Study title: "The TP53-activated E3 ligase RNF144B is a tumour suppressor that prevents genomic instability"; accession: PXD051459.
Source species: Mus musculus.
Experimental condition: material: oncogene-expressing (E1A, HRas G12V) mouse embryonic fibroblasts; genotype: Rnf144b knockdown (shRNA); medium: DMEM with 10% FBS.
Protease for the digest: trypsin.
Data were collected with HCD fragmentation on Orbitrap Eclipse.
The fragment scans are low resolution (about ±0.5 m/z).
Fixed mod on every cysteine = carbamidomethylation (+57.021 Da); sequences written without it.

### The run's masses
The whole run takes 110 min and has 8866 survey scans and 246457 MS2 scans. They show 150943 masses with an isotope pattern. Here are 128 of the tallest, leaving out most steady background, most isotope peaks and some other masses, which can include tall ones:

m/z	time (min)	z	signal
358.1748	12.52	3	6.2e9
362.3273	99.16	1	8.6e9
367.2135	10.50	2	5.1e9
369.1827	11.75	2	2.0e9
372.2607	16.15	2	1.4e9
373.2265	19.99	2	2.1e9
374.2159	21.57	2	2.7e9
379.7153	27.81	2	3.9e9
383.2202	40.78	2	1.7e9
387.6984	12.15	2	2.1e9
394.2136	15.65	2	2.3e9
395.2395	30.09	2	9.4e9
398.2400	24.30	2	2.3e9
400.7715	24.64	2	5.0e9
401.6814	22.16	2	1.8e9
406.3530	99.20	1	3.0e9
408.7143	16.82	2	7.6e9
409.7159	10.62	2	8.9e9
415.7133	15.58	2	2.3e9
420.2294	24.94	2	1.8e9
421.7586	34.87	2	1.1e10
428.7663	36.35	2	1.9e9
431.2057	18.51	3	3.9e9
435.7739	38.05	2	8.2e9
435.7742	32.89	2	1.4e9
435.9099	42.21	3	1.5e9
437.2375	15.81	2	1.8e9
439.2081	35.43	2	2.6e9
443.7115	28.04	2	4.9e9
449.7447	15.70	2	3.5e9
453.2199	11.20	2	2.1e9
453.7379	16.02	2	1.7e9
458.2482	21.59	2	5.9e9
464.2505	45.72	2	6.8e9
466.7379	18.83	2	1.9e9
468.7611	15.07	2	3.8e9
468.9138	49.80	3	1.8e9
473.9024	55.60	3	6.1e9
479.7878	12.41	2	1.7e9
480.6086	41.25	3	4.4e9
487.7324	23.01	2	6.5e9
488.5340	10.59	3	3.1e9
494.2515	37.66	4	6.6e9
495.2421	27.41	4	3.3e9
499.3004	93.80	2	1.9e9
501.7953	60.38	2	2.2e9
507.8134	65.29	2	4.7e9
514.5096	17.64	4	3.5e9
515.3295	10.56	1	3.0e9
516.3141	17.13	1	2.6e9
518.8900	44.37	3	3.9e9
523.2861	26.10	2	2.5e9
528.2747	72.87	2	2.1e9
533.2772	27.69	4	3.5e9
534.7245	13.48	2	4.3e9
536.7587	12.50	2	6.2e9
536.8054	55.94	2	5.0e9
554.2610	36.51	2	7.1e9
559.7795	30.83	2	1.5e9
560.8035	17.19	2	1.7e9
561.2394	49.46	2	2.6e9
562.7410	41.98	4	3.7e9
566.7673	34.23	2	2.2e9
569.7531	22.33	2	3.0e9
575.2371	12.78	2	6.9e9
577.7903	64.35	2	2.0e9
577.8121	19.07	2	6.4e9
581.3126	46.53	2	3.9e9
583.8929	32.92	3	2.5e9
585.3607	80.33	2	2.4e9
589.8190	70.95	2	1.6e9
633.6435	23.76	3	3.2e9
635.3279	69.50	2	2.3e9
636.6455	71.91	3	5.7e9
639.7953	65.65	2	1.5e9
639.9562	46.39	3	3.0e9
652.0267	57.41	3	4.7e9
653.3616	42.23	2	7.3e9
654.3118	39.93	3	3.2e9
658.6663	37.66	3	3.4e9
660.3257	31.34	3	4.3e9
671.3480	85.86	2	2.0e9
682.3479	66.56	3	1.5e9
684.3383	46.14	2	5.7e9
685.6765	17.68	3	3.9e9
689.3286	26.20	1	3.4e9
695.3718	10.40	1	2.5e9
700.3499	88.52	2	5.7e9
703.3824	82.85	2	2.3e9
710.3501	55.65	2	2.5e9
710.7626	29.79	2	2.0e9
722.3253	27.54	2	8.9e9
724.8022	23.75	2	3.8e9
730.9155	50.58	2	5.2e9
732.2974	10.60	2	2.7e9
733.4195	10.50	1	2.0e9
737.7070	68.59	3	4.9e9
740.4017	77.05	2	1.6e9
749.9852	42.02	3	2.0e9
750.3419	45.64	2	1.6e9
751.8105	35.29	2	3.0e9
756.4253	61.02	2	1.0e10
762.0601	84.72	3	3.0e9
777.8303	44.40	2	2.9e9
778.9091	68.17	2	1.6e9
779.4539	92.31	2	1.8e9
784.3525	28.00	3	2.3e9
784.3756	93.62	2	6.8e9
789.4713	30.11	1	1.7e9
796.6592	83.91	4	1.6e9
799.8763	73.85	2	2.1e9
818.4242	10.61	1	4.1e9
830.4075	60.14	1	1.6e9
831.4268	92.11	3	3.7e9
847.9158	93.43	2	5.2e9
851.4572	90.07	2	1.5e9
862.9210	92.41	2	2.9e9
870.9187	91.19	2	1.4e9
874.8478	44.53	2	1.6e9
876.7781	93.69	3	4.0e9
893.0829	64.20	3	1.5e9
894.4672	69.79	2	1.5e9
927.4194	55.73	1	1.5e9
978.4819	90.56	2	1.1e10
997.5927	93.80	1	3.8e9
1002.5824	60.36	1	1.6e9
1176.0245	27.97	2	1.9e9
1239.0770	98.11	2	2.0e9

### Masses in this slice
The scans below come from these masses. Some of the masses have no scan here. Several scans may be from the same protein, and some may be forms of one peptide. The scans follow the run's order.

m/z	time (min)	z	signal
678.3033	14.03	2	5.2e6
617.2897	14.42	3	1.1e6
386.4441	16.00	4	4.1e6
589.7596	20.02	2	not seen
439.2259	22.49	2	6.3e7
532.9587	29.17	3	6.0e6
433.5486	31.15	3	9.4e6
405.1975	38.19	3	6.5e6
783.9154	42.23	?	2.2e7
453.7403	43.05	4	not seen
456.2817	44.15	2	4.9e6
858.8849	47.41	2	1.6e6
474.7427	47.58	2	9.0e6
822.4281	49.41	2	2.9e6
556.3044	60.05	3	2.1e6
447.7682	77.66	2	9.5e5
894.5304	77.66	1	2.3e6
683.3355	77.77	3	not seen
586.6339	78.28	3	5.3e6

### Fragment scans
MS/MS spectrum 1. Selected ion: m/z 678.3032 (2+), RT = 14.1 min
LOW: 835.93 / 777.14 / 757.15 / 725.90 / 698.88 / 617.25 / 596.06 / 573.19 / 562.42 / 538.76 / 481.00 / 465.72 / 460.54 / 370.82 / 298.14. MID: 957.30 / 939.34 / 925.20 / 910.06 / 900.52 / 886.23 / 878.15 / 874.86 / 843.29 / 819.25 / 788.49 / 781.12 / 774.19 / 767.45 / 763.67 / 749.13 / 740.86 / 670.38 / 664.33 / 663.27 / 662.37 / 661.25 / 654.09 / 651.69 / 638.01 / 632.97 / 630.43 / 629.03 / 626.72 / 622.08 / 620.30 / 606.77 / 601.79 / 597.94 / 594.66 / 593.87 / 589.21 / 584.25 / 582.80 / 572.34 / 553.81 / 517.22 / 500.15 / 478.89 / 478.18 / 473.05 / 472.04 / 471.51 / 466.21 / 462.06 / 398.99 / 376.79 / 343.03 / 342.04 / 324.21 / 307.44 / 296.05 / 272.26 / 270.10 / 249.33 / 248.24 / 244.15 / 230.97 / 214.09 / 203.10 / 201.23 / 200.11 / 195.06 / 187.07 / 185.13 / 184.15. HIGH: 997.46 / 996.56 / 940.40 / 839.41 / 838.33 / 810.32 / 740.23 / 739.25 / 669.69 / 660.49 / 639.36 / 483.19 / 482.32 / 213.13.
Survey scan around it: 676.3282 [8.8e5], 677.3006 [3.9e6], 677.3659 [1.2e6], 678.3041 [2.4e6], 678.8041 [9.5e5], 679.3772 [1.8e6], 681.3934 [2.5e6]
Putative IDs: {"ETEGTVTCTETK": "99%"}
Protein: Biorientation of chromosomes in cell division protein 1-like 1 (Bod1l, E9Q6J5)
Peak assignments: {"y2 +TK": 248.24, "y4 +TE": 478.18, "y6 +TC": 739.25, "y7 +V": 838.33, "y8 +T": 939.34, "y9 +G": 996.56, "b2 +ET": 230.97, "b6": 617.25, "b8 +TC": 878.15, "b2-H2O": 213.13, "b3-H2O": 342.04, "b5-H2O": 500.15, "a2": 203.10}

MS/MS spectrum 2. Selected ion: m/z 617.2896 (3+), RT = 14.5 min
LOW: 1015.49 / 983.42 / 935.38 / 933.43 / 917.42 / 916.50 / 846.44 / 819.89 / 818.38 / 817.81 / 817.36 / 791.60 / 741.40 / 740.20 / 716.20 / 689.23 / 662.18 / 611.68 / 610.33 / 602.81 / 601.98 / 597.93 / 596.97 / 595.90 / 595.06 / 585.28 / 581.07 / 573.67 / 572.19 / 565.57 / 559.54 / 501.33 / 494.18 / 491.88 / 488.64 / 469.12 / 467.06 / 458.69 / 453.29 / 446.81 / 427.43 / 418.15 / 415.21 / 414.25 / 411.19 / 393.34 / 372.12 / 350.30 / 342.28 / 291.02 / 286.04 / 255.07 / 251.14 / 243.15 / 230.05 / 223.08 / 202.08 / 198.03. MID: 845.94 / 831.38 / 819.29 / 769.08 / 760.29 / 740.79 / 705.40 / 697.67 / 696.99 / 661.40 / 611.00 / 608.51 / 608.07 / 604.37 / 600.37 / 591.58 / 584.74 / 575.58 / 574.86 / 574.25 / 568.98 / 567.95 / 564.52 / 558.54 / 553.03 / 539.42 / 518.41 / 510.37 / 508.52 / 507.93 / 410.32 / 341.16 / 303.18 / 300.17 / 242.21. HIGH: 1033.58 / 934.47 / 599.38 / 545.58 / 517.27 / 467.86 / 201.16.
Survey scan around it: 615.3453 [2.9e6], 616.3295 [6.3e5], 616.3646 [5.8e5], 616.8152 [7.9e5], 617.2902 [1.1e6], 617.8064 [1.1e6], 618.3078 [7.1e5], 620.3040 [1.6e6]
Putative IDs: {"GTGPGSATACGTASSARPDK picked at isotope +1": "90%"}
Protein: Microtubule cross-linking factor 2 (Mtcl2, E1U8D0)
Peak assignments: {"y7": 760.29, "y8 +A": 831.38, "y11^2 +CGT": 575.58, "y13^2 +TA": 661.40, "y14^2 +A": 696.99, "y15^2 +S": 740.20, "y16^2 +G": 769.08, "y17^2 +P": 817.36, "y18^2 +G": 845.94, "y18^3": 564.52, "y3-H2O": 341.16, "b13^2 or y17^3": 545.58}

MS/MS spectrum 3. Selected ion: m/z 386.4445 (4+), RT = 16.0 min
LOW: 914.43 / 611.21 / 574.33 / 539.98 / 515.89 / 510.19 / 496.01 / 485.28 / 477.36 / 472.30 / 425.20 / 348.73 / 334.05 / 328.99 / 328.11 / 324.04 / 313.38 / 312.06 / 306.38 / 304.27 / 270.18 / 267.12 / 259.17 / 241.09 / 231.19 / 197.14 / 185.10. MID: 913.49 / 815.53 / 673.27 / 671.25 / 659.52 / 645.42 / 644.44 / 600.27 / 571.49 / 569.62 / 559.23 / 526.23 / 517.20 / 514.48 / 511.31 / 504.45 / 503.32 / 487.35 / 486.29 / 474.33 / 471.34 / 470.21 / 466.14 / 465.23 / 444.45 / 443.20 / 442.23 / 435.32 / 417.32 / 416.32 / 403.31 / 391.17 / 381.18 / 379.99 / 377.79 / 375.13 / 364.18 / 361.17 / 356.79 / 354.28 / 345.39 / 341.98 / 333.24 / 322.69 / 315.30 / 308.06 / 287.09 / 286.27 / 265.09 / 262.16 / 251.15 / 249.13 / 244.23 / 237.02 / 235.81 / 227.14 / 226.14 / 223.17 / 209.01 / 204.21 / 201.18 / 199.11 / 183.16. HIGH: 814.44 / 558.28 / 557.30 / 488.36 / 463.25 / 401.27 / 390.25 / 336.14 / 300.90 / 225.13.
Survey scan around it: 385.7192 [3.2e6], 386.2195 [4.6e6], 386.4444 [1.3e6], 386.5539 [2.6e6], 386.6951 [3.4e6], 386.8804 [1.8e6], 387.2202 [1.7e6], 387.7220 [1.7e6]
Putative IDs: {"IYESHVGISSHEGK": "90%"}
Peak assignments: {"y2 +GK": 204.21, "y3 +E": 333.24, "y4 +H": 470.21, "y5 +S": 557.30, "y6 +S": 644.44, "y8 +GI": 814.44, "y9 +V": 913.49, "y6+i": 645.42, "y8+i": 815.53, "y9+i": 914.43}

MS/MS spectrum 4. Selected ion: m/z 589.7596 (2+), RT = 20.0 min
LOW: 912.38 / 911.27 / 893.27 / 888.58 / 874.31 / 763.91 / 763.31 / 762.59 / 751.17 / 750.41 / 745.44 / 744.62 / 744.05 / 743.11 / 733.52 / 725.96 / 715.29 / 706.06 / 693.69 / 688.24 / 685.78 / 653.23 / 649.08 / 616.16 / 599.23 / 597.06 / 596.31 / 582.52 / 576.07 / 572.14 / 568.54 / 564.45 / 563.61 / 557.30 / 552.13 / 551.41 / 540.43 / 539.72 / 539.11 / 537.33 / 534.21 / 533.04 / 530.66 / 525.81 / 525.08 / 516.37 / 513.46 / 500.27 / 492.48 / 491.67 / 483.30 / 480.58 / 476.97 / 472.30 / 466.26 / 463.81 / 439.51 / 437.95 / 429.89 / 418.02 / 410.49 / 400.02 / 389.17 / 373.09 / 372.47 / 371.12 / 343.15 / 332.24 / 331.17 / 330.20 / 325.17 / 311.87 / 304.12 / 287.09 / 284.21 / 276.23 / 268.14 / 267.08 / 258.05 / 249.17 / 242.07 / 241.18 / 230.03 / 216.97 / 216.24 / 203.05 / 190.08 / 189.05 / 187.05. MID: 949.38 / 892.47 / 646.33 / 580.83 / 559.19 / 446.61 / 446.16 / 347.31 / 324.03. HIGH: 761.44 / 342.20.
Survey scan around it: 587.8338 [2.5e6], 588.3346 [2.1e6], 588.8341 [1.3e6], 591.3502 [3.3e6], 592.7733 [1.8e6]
Putative IDs: {"GGDGMN[Deamidated]SIGGGQK": "99%"}
Protein: Procollagen-lysine,2-oxoglutarate 5-dioxygenase 2 (Plod2, Q9R0B9)
Peak assignments: {"y3 +GQK": 332.24, "y4 +G": 389.17, "y5 +G": 446.16, "y6 +I": 559.19, "y7 +S": 646.33, "y7^2": 324.03, "y8 +N[Deamidated]": 761.44, "y9 +M": 892.47, "y9^2": 446.61, "y10 +G": 949.38, "b3 +GGD": 230.03, "b4 +G": 287.09, "b5 +M": 418.02, "b5-H2O": 400.02, "b8-H2O": 715.29, "parent-H2O^2": 580.83, "y8+i": 762.59}

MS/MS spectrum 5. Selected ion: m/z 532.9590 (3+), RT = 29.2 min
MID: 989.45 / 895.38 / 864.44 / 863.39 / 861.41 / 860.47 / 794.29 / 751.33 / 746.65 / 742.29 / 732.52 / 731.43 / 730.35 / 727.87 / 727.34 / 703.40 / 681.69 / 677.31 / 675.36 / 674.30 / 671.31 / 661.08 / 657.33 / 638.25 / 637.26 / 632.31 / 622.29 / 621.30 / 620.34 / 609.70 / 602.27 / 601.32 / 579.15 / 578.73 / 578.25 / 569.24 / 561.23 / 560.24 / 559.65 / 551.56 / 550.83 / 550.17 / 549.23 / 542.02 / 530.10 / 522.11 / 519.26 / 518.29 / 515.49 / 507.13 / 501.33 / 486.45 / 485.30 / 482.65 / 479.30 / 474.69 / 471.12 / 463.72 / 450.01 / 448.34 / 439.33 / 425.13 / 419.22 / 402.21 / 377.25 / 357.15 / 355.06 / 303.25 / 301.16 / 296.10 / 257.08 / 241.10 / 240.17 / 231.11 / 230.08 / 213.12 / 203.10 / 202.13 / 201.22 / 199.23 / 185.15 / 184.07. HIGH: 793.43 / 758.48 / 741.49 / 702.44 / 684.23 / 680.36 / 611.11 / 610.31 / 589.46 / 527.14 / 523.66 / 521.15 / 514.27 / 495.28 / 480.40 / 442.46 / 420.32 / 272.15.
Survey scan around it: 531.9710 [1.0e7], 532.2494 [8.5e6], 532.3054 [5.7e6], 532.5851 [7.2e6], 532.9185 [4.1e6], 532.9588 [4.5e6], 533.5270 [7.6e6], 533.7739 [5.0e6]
Putative IDs: {"RVFSVIHSNDPVAR": "95%"}
Protein: Integrator complex subunit 7 (Ints7, Q7TQK1)
Peak assignments: {"y4": 442.46, "y7 +SND": 758.48, "y8 +H": 895.38, "b5": 589.46, "b6 +I": 702.44, "b7^2 +H": 420.32, "b9^2 +SN": 521.15, "y8^2 or y12^3": 448.34, "y6 or y12^2": 671.31, "parent-H2O^3": 527.14, "b6+i": 703.40}

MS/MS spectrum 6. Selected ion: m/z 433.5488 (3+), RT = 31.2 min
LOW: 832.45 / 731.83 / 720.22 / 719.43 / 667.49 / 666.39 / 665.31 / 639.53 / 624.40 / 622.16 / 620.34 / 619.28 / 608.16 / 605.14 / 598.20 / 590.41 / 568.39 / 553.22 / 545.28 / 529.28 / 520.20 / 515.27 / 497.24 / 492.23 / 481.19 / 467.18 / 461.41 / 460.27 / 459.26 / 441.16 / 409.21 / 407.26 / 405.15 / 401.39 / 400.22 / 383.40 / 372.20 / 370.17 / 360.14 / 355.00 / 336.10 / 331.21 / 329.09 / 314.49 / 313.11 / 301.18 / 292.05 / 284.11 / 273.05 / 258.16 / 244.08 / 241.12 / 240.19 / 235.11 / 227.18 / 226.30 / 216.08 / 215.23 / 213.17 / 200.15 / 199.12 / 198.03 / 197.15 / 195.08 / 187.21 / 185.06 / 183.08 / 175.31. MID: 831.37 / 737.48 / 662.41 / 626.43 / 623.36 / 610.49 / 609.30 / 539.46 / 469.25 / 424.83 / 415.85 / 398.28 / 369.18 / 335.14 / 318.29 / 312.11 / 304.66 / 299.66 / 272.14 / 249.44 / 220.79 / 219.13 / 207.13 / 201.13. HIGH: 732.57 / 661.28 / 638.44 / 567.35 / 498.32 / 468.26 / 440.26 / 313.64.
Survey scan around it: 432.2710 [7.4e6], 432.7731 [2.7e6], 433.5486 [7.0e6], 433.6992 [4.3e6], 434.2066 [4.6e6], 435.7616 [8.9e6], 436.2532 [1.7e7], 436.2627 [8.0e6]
Putative IDs: {"RDPVVAYYCR": "99%"}
Protein: Vacuolar protein sorting-associated protein VTA1 homolog (Vta1, Q9CR26)
Peak assignments: {"y2 +CR": 335.14, "y3 +Y": 498.32, "y4 +Y": 661.28, "y4^2": 331.21, "y6 +VA": 831.37, "b2 +RD": 272.14, "b3 +P": 369.18, "b4 +V": 468.26, "b5 +V": 567.35, "b6 +A": 638.44, "y3-NH3": 481.19, "a4": 440.26, "b3+i": 370.17, "b4+i": 469.25, "b5+i": 568.39, "b6+i": 639.53, "y4+i": 662.41, "y6+i": 832.45}

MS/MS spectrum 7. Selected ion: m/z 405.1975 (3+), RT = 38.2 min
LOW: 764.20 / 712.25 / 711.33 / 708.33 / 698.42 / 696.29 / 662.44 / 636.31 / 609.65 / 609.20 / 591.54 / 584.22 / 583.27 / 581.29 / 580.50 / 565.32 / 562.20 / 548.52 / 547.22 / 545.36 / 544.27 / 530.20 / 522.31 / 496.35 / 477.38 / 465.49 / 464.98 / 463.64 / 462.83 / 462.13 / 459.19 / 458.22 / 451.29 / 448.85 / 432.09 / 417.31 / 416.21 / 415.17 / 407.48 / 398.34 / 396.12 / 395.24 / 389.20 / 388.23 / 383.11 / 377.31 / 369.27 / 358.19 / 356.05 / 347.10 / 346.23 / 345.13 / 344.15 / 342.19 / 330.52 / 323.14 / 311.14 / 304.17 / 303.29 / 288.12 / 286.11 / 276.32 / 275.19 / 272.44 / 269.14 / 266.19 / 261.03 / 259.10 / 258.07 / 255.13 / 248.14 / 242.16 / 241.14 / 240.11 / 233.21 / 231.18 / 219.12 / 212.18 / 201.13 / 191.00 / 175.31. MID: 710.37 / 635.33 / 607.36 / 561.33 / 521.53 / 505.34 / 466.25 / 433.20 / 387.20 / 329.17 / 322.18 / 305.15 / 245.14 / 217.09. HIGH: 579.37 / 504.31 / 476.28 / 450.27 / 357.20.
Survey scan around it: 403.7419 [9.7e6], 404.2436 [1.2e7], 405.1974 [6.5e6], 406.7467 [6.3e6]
Putative IDs: {"REAFMEQFR": "99%"}
Protein: Tubulin gamma-1 chain (Tubg1, P83887)
Peak assignments: {"y2 +FR": 322.18, "y3 +Q": 450.27, "y4 +E": 579.37, "y5 +M": 710.37, "b3 +REA": 357.20, "b4 +F": 504.31, "b5 +M": 635.33, "y2-NH3": 305.15, "y3-NH3": 433.20, "y4-H2O": 561.33, "a3": 329.17, "b3+i": 358.19, "y3+i": 451.29, "b4+i": 505.34, "y4-H2O+i": 562.20, "y4+i": 580.50, "b5+i": 636.31, "y5+i": 711.33}

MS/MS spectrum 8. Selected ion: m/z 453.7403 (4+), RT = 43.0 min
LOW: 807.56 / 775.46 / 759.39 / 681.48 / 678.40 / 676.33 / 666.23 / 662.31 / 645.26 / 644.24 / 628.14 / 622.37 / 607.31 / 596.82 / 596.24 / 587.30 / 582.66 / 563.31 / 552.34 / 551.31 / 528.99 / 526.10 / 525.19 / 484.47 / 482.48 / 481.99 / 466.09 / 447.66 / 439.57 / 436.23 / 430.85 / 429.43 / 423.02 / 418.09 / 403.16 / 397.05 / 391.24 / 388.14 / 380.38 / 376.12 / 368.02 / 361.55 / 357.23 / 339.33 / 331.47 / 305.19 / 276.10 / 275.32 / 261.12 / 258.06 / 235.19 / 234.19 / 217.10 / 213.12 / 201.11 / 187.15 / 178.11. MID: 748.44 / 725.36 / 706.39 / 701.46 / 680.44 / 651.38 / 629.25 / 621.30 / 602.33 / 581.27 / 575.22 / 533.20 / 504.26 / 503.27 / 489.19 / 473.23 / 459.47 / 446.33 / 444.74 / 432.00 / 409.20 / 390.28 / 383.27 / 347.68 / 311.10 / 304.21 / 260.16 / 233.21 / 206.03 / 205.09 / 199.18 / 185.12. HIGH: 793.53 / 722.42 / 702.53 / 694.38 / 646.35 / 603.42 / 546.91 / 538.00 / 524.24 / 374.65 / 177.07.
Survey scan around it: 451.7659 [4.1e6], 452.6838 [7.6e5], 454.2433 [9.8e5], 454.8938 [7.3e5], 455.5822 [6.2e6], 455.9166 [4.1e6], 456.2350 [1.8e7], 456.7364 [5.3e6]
Putative IDs: {"RIVDLQHTEVPDAYR": "99%"}
Protein: Protein NATD1 (Natd1, Q9DBW3)
Peak assignments: {"y3 +AYR": 409.20, "y4 +D": 524.24, "y5 +P": 621.30, "y12^2": 722.42, "b3^2 +RIV": 185.12, "b6 +DLQ": 725.36, "b7^2 +H": 432.00, "b12^2": 702.53, "b9-H2O^2": 538.00, "b9^2 or b14^3": 546.91, "y4+i": 525.19, "y5+i": 622.37}

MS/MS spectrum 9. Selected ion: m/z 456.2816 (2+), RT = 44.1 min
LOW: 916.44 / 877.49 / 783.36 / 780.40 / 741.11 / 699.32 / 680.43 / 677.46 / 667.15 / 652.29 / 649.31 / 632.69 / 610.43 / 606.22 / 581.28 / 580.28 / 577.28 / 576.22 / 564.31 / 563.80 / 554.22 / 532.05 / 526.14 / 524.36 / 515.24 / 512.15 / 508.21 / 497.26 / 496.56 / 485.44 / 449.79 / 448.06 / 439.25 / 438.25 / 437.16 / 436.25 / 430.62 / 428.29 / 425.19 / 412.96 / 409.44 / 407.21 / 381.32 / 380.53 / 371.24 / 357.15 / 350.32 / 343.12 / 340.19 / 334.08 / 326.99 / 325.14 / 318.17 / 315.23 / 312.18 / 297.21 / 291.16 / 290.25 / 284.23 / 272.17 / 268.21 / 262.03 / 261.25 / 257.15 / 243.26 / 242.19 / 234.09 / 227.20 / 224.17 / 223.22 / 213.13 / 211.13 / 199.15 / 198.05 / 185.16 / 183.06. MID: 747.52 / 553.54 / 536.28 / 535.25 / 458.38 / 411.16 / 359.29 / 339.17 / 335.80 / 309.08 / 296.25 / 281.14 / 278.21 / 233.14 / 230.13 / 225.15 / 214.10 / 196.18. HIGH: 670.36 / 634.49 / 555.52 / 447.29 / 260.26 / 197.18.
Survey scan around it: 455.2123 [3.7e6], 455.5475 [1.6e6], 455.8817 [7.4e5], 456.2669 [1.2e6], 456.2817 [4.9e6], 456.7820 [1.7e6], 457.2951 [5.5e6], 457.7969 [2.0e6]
Putative IDs: {"QIDPVVLK": "99%"}
Protein: COMM domain-containing protein 3 (Commd3, Q63829)
Peak assignments: {"y2 +LK": 260.26, "y3 +V": 359.29, "y4 +V": 458.38, "y5 +P": 555.52, "y5^2": 278.21, "y6 +D": 670.36, "y6^2": 335.80, "b2 +QI": 242.19, "b3 +D": 357.15, "b5 +PV": 553.54, "b2-H2O": 224.17, "b2-NH3": 225.15, "b3-H2O": 339.17, "b4-H2O": 436.25, "b5-H2O": 535.25, "b6-H2O": 634.49, "b7-H2O": 747.52, "a2": 214.10, "parent-H2O^2": 447.29}

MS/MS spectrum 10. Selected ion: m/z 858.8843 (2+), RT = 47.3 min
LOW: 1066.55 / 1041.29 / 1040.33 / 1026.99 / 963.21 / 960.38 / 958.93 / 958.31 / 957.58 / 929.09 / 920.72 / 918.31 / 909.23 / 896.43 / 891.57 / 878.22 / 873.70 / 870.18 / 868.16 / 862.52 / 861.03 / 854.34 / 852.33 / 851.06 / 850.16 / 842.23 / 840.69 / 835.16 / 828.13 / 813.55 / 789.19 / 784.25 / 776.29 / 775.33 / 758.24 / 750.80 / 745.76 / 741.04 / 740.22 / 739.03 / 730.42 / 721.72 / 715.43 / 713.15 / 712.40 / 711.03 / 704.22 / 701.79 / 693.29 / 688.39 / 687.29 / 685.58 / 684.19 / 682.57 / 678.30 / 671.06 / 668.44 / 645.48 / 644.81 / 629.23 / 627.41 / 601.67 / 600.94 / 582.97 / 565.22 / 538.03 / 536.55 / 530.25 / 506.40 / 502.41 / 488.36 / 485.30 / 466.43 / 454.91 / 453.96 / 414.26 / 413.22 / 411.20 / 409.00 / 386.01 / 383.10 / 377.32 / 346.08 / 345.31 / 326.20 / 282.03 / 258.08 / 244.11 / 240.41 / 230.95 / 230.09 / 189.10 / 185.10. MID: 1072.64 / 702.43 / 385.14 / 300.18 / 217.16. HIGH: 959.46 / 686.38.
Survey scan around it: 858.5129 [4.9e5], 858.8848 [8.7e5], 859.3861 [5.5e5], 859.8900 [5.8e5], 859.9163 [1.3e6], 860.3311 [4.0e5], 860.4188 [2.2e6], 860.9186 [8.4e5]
Putative IDs: {"SEEPSDLPCPVEETK": "99%"}
Protein: Biorientation of chromosomes in cell division protein 1-like 1 (Bod1l, E9Q6J5)
Peak assignments: {"y3 +ETK": 377.32, "y4 +E": 506.40, "y6 +PV": 702.43, "y7 +C": 862.52, "y8 +P": 959.46, "y9 +L": 1072.64, "y12^2 +PSD": 686.38, "b2 +SE": 217.16, "b5 +EPS": 530.25, "b7 +DL": 758.24, "a2": 189.10, "y8+i": 960.38}

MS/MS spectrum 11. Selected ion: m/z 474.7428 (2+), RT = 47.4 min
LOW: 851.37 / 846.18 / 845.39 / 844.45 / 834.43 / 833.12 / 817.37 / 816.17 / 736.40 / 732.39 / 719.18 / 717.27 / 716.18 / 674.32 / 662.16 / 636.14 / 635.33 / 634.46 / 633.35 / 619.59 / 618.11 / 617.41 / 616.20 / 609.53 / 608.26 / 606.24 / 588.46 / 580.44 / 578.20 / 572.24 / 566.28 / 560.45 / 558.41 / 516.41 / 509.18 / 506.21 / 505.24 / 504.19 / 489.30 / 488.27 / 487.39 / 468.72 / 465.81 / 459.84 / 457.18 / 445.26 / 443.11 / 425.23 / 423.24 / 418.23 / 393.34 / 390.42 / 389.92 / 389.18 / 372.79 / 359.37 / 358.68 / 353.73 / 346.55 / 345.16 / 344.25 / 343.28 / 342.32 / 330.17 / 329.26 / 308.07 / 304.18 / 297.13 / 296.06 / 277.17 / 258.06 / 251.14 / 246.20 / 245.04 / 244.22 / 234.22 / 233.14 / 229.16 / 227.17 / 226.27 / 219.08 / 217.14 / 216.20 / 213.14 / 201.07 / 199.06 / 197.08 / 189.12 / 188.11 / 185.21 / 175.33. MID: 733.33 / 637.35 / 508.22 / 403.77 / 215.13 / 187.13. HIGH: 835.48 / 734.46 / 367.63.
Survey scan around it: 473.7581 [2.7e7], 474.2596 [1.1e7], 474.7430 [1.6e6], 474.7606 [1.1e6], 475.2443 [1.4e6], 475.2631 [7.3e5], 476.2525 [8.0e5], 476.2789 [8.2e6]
Putative IDs: {"LTPEDFAR": "98%"}
Protein: Vacuolar protein sorting-associated protein VTA1 homolog (Vta1, Q9CR26)
Peak assignments: {"y3 +FAR": 393.34, "y4 +D": 508.22, "y5 +E": 637.35, "y6 +P": 734.46, "y6^2": 367.63, "y7 +T": 835.48, "b2 +LT": 215.13, "y2-NH3": 229.16, "y7-H2O": 817.37, "b2-H2O": 197.08, "a2": 187.13, "parent-H2O^2": 465.81, "y4+i": 509.18}

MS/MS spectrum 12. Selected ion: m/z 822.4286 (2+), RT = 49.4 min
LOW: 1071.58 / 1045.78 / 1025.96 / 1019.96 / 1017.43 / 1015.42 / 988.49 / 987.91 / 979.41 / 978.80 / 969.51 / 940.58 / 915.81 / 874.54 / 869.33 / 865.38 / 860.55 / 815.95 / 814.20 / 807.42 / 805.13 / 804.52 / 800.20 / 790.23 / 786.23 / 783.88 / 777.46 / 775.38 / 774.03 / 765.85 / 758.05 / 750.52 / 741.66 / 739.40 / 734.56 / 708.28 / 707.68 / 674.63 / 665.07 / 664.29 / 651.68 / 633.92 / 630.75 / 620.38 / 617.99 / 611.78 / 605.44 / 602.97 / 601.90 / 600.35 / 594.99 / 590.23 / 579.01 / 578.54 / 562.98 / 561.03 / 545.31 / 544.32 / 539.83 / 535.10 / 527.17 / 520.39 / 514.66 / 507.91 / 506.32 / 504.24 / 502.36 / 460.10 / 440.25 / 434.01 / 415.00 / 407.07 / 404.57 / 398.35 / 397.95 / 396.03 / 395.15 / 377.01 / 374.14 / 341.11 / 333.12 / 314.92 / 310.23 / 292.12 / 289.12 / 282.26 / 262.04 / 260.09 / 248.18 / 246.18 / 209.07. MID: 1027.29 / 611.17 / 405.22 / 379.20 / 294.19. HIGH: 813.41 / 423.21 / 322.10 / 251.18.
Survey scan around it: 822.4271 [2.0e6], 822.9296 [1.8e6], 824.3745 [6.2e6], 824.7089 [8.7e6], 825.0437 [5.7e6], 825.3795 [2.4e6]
Putative IDs: {"[Acetyl]-AHATPPSALEQGGPIR": "99%"}
Protein: Protein NATD1 (Natd1, Q9DBW3)
Peak assignments: {"y10": 1027.29, "y12^2 +PP": 611.17, "y15^2 +HAT": 765.85, "b2 +[Acetyl]-AH": 251.18, "b3 +A": 322.10, "b4 +T": 423.21, "b8": 775.38, "b10 +LE": 1017.43, "b4-H2O": 405.22, "b8-H2O^2": 379.20, "a3": 294.19, "a4": 395.15, "parent-H2O^2": 813.41}

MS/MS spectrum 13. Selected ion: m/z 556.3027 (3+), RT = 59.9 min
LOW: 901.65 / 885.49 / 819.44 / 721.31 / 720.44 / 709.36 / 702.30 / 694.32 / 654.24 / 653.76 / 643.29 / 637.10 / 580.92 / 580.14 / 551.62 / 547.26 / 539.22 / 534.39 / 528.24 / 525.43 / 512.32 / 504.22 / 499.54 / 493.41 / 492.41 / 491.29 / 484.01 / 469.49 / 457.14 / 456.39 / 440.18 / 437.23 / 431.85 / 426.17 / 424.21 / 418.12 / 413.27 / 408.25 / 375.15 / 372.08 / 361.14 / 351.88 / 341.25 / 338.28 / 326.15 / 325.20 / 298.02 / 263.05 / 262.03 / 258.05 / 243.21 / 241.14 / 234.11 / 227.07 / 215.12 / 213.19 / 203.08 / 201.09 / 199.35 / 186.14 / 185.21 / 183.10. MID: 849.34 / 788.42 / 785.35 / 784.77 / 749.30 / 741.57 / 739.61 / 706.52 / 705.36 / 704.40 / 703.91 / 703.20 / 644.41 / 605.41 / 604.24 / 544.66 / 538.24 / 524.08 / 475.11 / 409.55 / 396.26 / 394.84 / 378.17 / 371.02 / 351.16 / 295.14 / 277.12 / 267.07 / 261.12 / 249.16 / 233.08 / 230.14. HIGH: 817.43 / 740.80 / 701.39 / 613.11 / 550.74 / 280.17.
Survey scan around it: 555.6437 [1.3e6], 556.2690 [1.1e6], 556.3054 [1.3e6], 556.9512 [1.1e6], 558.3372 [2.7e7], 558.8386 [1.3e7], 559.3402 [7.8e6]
Putative IDs: {"WAGKPPELSPLICAK": "99%"}
Protein: Zinc finger C3HC-type protein 1 (Zc3hc1, Q80YV2)
Peak assignments: {"y3 +CAK": 378.17, "y4 +I": 491.29, "y5 +L": 604.24, "y6 +P": 701.39, "y7 +S": 788.42, "y7^2": 394.84, "y8 +L": 901.65, "y11^2 +PPE": 613.11, "y14^2 +AGK": 740.80, "b2 +WA": 258.05, "y3-NH3": 361.14, "a2": 230.14, "parent-H2O^3": 550.74, "y6+i": 702.30}

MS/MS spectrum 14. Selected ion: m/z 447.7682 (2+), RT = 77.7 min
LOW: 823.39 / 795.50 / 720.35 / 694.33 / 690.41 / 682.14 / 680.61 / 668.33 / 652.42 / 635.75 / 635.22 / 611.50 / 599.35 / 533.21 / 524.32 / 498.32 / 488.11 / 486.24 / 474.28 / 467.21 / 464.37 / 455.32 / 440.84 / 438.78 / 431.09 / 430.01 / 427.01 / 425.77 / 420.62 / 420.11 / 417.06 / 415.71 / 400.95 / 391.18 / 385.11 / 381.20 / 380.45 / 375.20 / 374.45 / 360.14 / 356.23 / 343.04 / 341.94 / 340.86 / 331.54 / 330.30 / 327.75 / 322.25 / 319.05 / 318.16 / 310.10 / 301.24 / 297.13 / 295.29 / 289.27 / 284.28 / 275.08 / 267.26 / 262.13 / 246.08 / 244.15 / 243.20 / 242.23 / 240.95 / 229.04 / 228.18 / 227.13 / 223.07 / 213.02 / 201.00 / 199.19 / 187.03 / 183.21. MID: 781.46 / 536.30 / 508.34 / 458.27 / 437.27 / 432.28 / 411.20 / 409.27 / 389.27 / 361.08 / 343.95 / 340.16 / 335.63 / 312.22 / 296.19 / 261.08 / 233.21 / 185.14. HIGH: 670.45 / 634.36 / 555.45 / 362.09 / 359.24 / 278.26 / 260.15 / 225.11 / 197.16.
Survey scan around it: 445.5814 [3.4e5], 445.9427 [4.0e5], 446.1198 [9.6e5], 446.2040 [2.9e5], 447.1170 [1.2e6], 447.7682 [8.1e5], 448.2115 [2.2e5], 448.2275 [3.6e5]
Relative to scan 9, this peptide measures about 17.03 Da lighter. The peaks in common include that scan's y2, y3, y4, y5, y5^2, y6 and y6^2. Shifted by that mass: that scan's b2 to 225.11, b3 to 340.16, b5 to 536.30.
Putative IDs: {"[Gln->pyro-Glu]-QIDPVVLK": "99%"}
Protein: COMM domain-containing protein 3 (Commd3, Q63829)
Peak assignments: {"y2 +LK": 260.15, "y3 +V": 359.24, "y4 +V": 458.27, "y5 +P": 555.45, "y5^2": 278.26, "y6 +D": 670.45, "y6^2": 335.63, "b2 +[Gln->pyro-Glu]-QI": 225.11, "b3 +D": 340.16, "b4 +P": 437.27, "b5 +V": 536.30, "y2-H2O": 242.23, "y6-H2O": 652.42, "b3-H2O": 322.25, "a2": 197.16, "a3": 312.22, "a4": 409.27, "a5": 508.34, "y3+i": 360.14}

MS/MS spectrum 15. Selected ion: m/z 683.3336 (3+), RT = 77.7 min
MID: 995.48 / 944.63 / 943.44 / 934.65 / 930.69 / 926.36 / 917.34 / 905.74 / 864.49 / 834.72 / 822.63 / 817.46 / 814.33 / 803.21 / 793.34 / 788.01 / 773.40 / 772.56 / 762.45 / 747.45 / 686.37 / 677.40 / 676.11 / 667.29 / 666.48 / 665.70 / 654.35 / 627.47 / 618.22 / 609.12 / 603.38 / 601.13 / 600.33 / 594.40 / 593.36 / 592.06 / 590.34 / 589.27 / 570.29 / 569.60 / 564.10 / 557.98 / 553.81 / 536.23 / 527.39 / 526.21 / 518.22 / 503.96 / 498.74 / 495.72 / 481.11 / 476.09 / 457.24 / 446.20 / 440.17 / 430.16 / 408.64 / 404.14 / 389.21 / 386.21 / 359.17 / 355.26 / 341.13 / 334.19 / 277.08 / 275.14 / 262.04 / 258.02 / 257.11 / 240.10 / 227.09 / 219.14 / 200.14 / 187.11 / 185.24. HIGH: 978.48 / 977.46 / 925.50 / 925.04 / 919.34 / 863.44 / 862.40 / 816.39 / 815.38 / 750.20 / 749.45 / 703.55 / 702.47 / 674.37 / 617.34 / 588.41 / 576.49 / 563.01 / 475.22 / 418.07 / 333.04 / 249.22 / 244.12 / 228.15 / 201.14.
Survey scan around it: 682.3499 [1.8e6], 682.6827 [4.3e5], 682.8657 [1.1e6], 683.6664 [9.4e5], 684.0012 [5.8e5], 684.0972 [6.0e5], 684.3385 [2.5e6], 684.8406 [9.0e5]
Putative IDs: {"[Gln->pyro-Glu]-QAQDHWLDQQLNIAEQK": "99%"}
Protein: Serine/threonine-protein phosphatase CPPED1 (Cpped1, Q8BFS6)
Peak assignments: {"y2 +QK": 275.14, "y3 +E": 404.14, "y4 +A": 475.22, "y5 +I": 588.41, "y6 +N": 702.47, "y7 +L": 815.38, "y8 +Q": 943.44, "b6": 749.45, "b7 +L": 862.40, "b8 +D": 977.46, "b10^2 +QQ": 617.34, "y4+i": 476.09, "y6+i": 703.55, "y7+i": 816.39, "b8+i": 978.48}

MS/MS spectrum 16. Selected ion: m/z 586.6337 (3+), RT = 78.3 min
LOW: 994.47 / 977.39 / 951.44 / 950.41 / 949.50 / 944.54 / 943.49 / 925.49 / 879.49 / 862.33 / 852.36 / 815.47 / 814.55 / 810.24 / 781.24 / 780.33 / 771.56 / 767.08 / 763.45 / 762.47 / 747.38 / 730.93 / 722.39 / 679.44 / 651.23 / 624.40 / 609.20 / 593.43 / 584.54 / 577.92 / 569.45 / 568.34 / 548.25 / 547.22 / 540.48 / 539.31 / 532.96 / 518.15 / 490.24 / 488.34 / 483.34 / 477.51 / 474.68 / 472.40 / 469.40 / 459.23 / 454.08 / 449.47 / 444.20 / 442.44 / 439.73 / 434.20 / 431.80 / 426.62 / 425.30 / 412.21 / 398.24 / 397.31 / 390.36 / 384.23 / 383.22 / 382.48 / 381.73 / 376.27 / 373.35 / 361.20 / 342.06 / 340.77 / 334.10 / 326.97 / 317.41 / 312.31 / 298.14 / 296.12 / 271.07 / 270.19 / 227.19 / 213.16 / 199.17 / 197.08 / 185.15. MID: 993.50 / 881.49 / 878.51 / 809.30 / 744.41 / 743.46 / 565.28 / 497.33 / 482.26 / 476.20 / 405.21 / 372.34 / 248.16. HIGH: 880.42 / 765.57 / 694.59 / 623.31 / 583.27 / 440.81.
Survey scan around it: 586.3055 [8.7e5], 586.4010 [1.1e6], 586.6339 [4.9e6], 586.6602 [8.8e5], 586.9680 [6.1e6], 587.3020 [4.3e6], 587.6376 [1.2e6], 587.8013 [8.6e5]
Putative IDs: {"SAHWTPEALAAFDLTK": "99%"}
Protein: BRO1 domain-containing protein BROX (Brox, Q8K2Q7)
Peak assignments: {"y2 +TK": 248.16, "y3 +L": 361.20, "y4 +D": 476.20, "y5 +F": 623.31, "y6 +A": 694.59, "y7 +A": 765.57, "y7^2": 383.22, "y8 +L": 878.51, "y8^2": 439.73, "y9 +A": 949.50, "b3 +SAH": 296.12, "b4 +W": 482.26, "b5 +T": 583.27, "b7 +PE": 809.30, "b7^2": 405.21, "b8 +A": 880.42, "b8^2": 440.81, "b9 +L": 993.50, "b9^2": 497.33, "b10^2 +A": 532.96, "b5-H2O": 565.28, "b8-H2O^2": 431.80, "y5+i": 624.40, "b7+i": 810.24, "y8+i": 879.49, "b8+i": 881.49, "y9+i": 950.41, "b9+i": 994.47}

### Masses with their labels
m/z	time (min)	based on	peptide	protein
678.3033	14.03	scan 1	ETEGTVTCTETK	Bod1l
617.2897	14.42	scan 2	GTGPGSATACGTASSARPDK picked at isotope +1	Mtcl2
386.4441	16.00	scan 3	IYESHVGISSHEGK	-
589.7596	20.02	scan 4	GGDGMN[Deamidated]SIGGGQK	Plod2
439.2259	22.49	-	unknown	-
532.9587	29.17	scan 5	RVFSVIHSNDPVAR	Ints7
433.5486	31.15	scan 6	RDPVVAYYCR	Vta1
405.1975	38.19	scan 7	REAFMEQFR	Tubg1
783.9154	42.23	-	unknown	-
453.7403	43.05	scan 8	RIVDLQHTEVPDAYR	Natd1
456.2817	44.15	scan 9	QIDPVVLK	Commd3
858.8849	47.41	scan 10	SEEPSDLPCPVEETK	Bod1l
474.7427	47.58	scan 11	LTPEDFAR	Vta1
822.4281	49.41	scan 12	[Acetyl]-AHATPPSALEQGGPIR	Natd1
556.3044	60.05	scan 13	WAGKPPELSPLICAK	Zc3hc1
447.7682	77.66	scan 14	[Gln->pyro-Glu]-QIDPVVLK	Commd3
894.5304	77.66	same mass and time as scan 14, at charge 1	[Gln->pyro-Glu]-QIDPVVLK	Commd3
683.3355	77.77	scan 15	[Gln->pyro-Glu]-QAQDHWLDQQLNIAEQK	Cpped1
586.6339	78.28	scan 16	SAHWTPEALAAFDLTK	Brox

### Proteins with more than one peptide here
- Scans 1 and 10: 2 peptides of Biorientation of chromosomes in cell division protein 1-like 1 (Bod1l, E9Q6J5). These scans cover residues 275-289 and 1697-1708 of its 3032 residues.
- Scans 6 and 11: 2 peptides of Vacuolar protein sorting-associated protein VTA1 homolog (Vta1, Q9CR26). These scans cover residues 30-39 and 266-273 of its 309 residues.
- Scans 8 and 12: 2 peptides of Protein NATD1 (Natd1, Q9DBW3). These scans cover residues 2-17 and 48-62 of its 110 residues.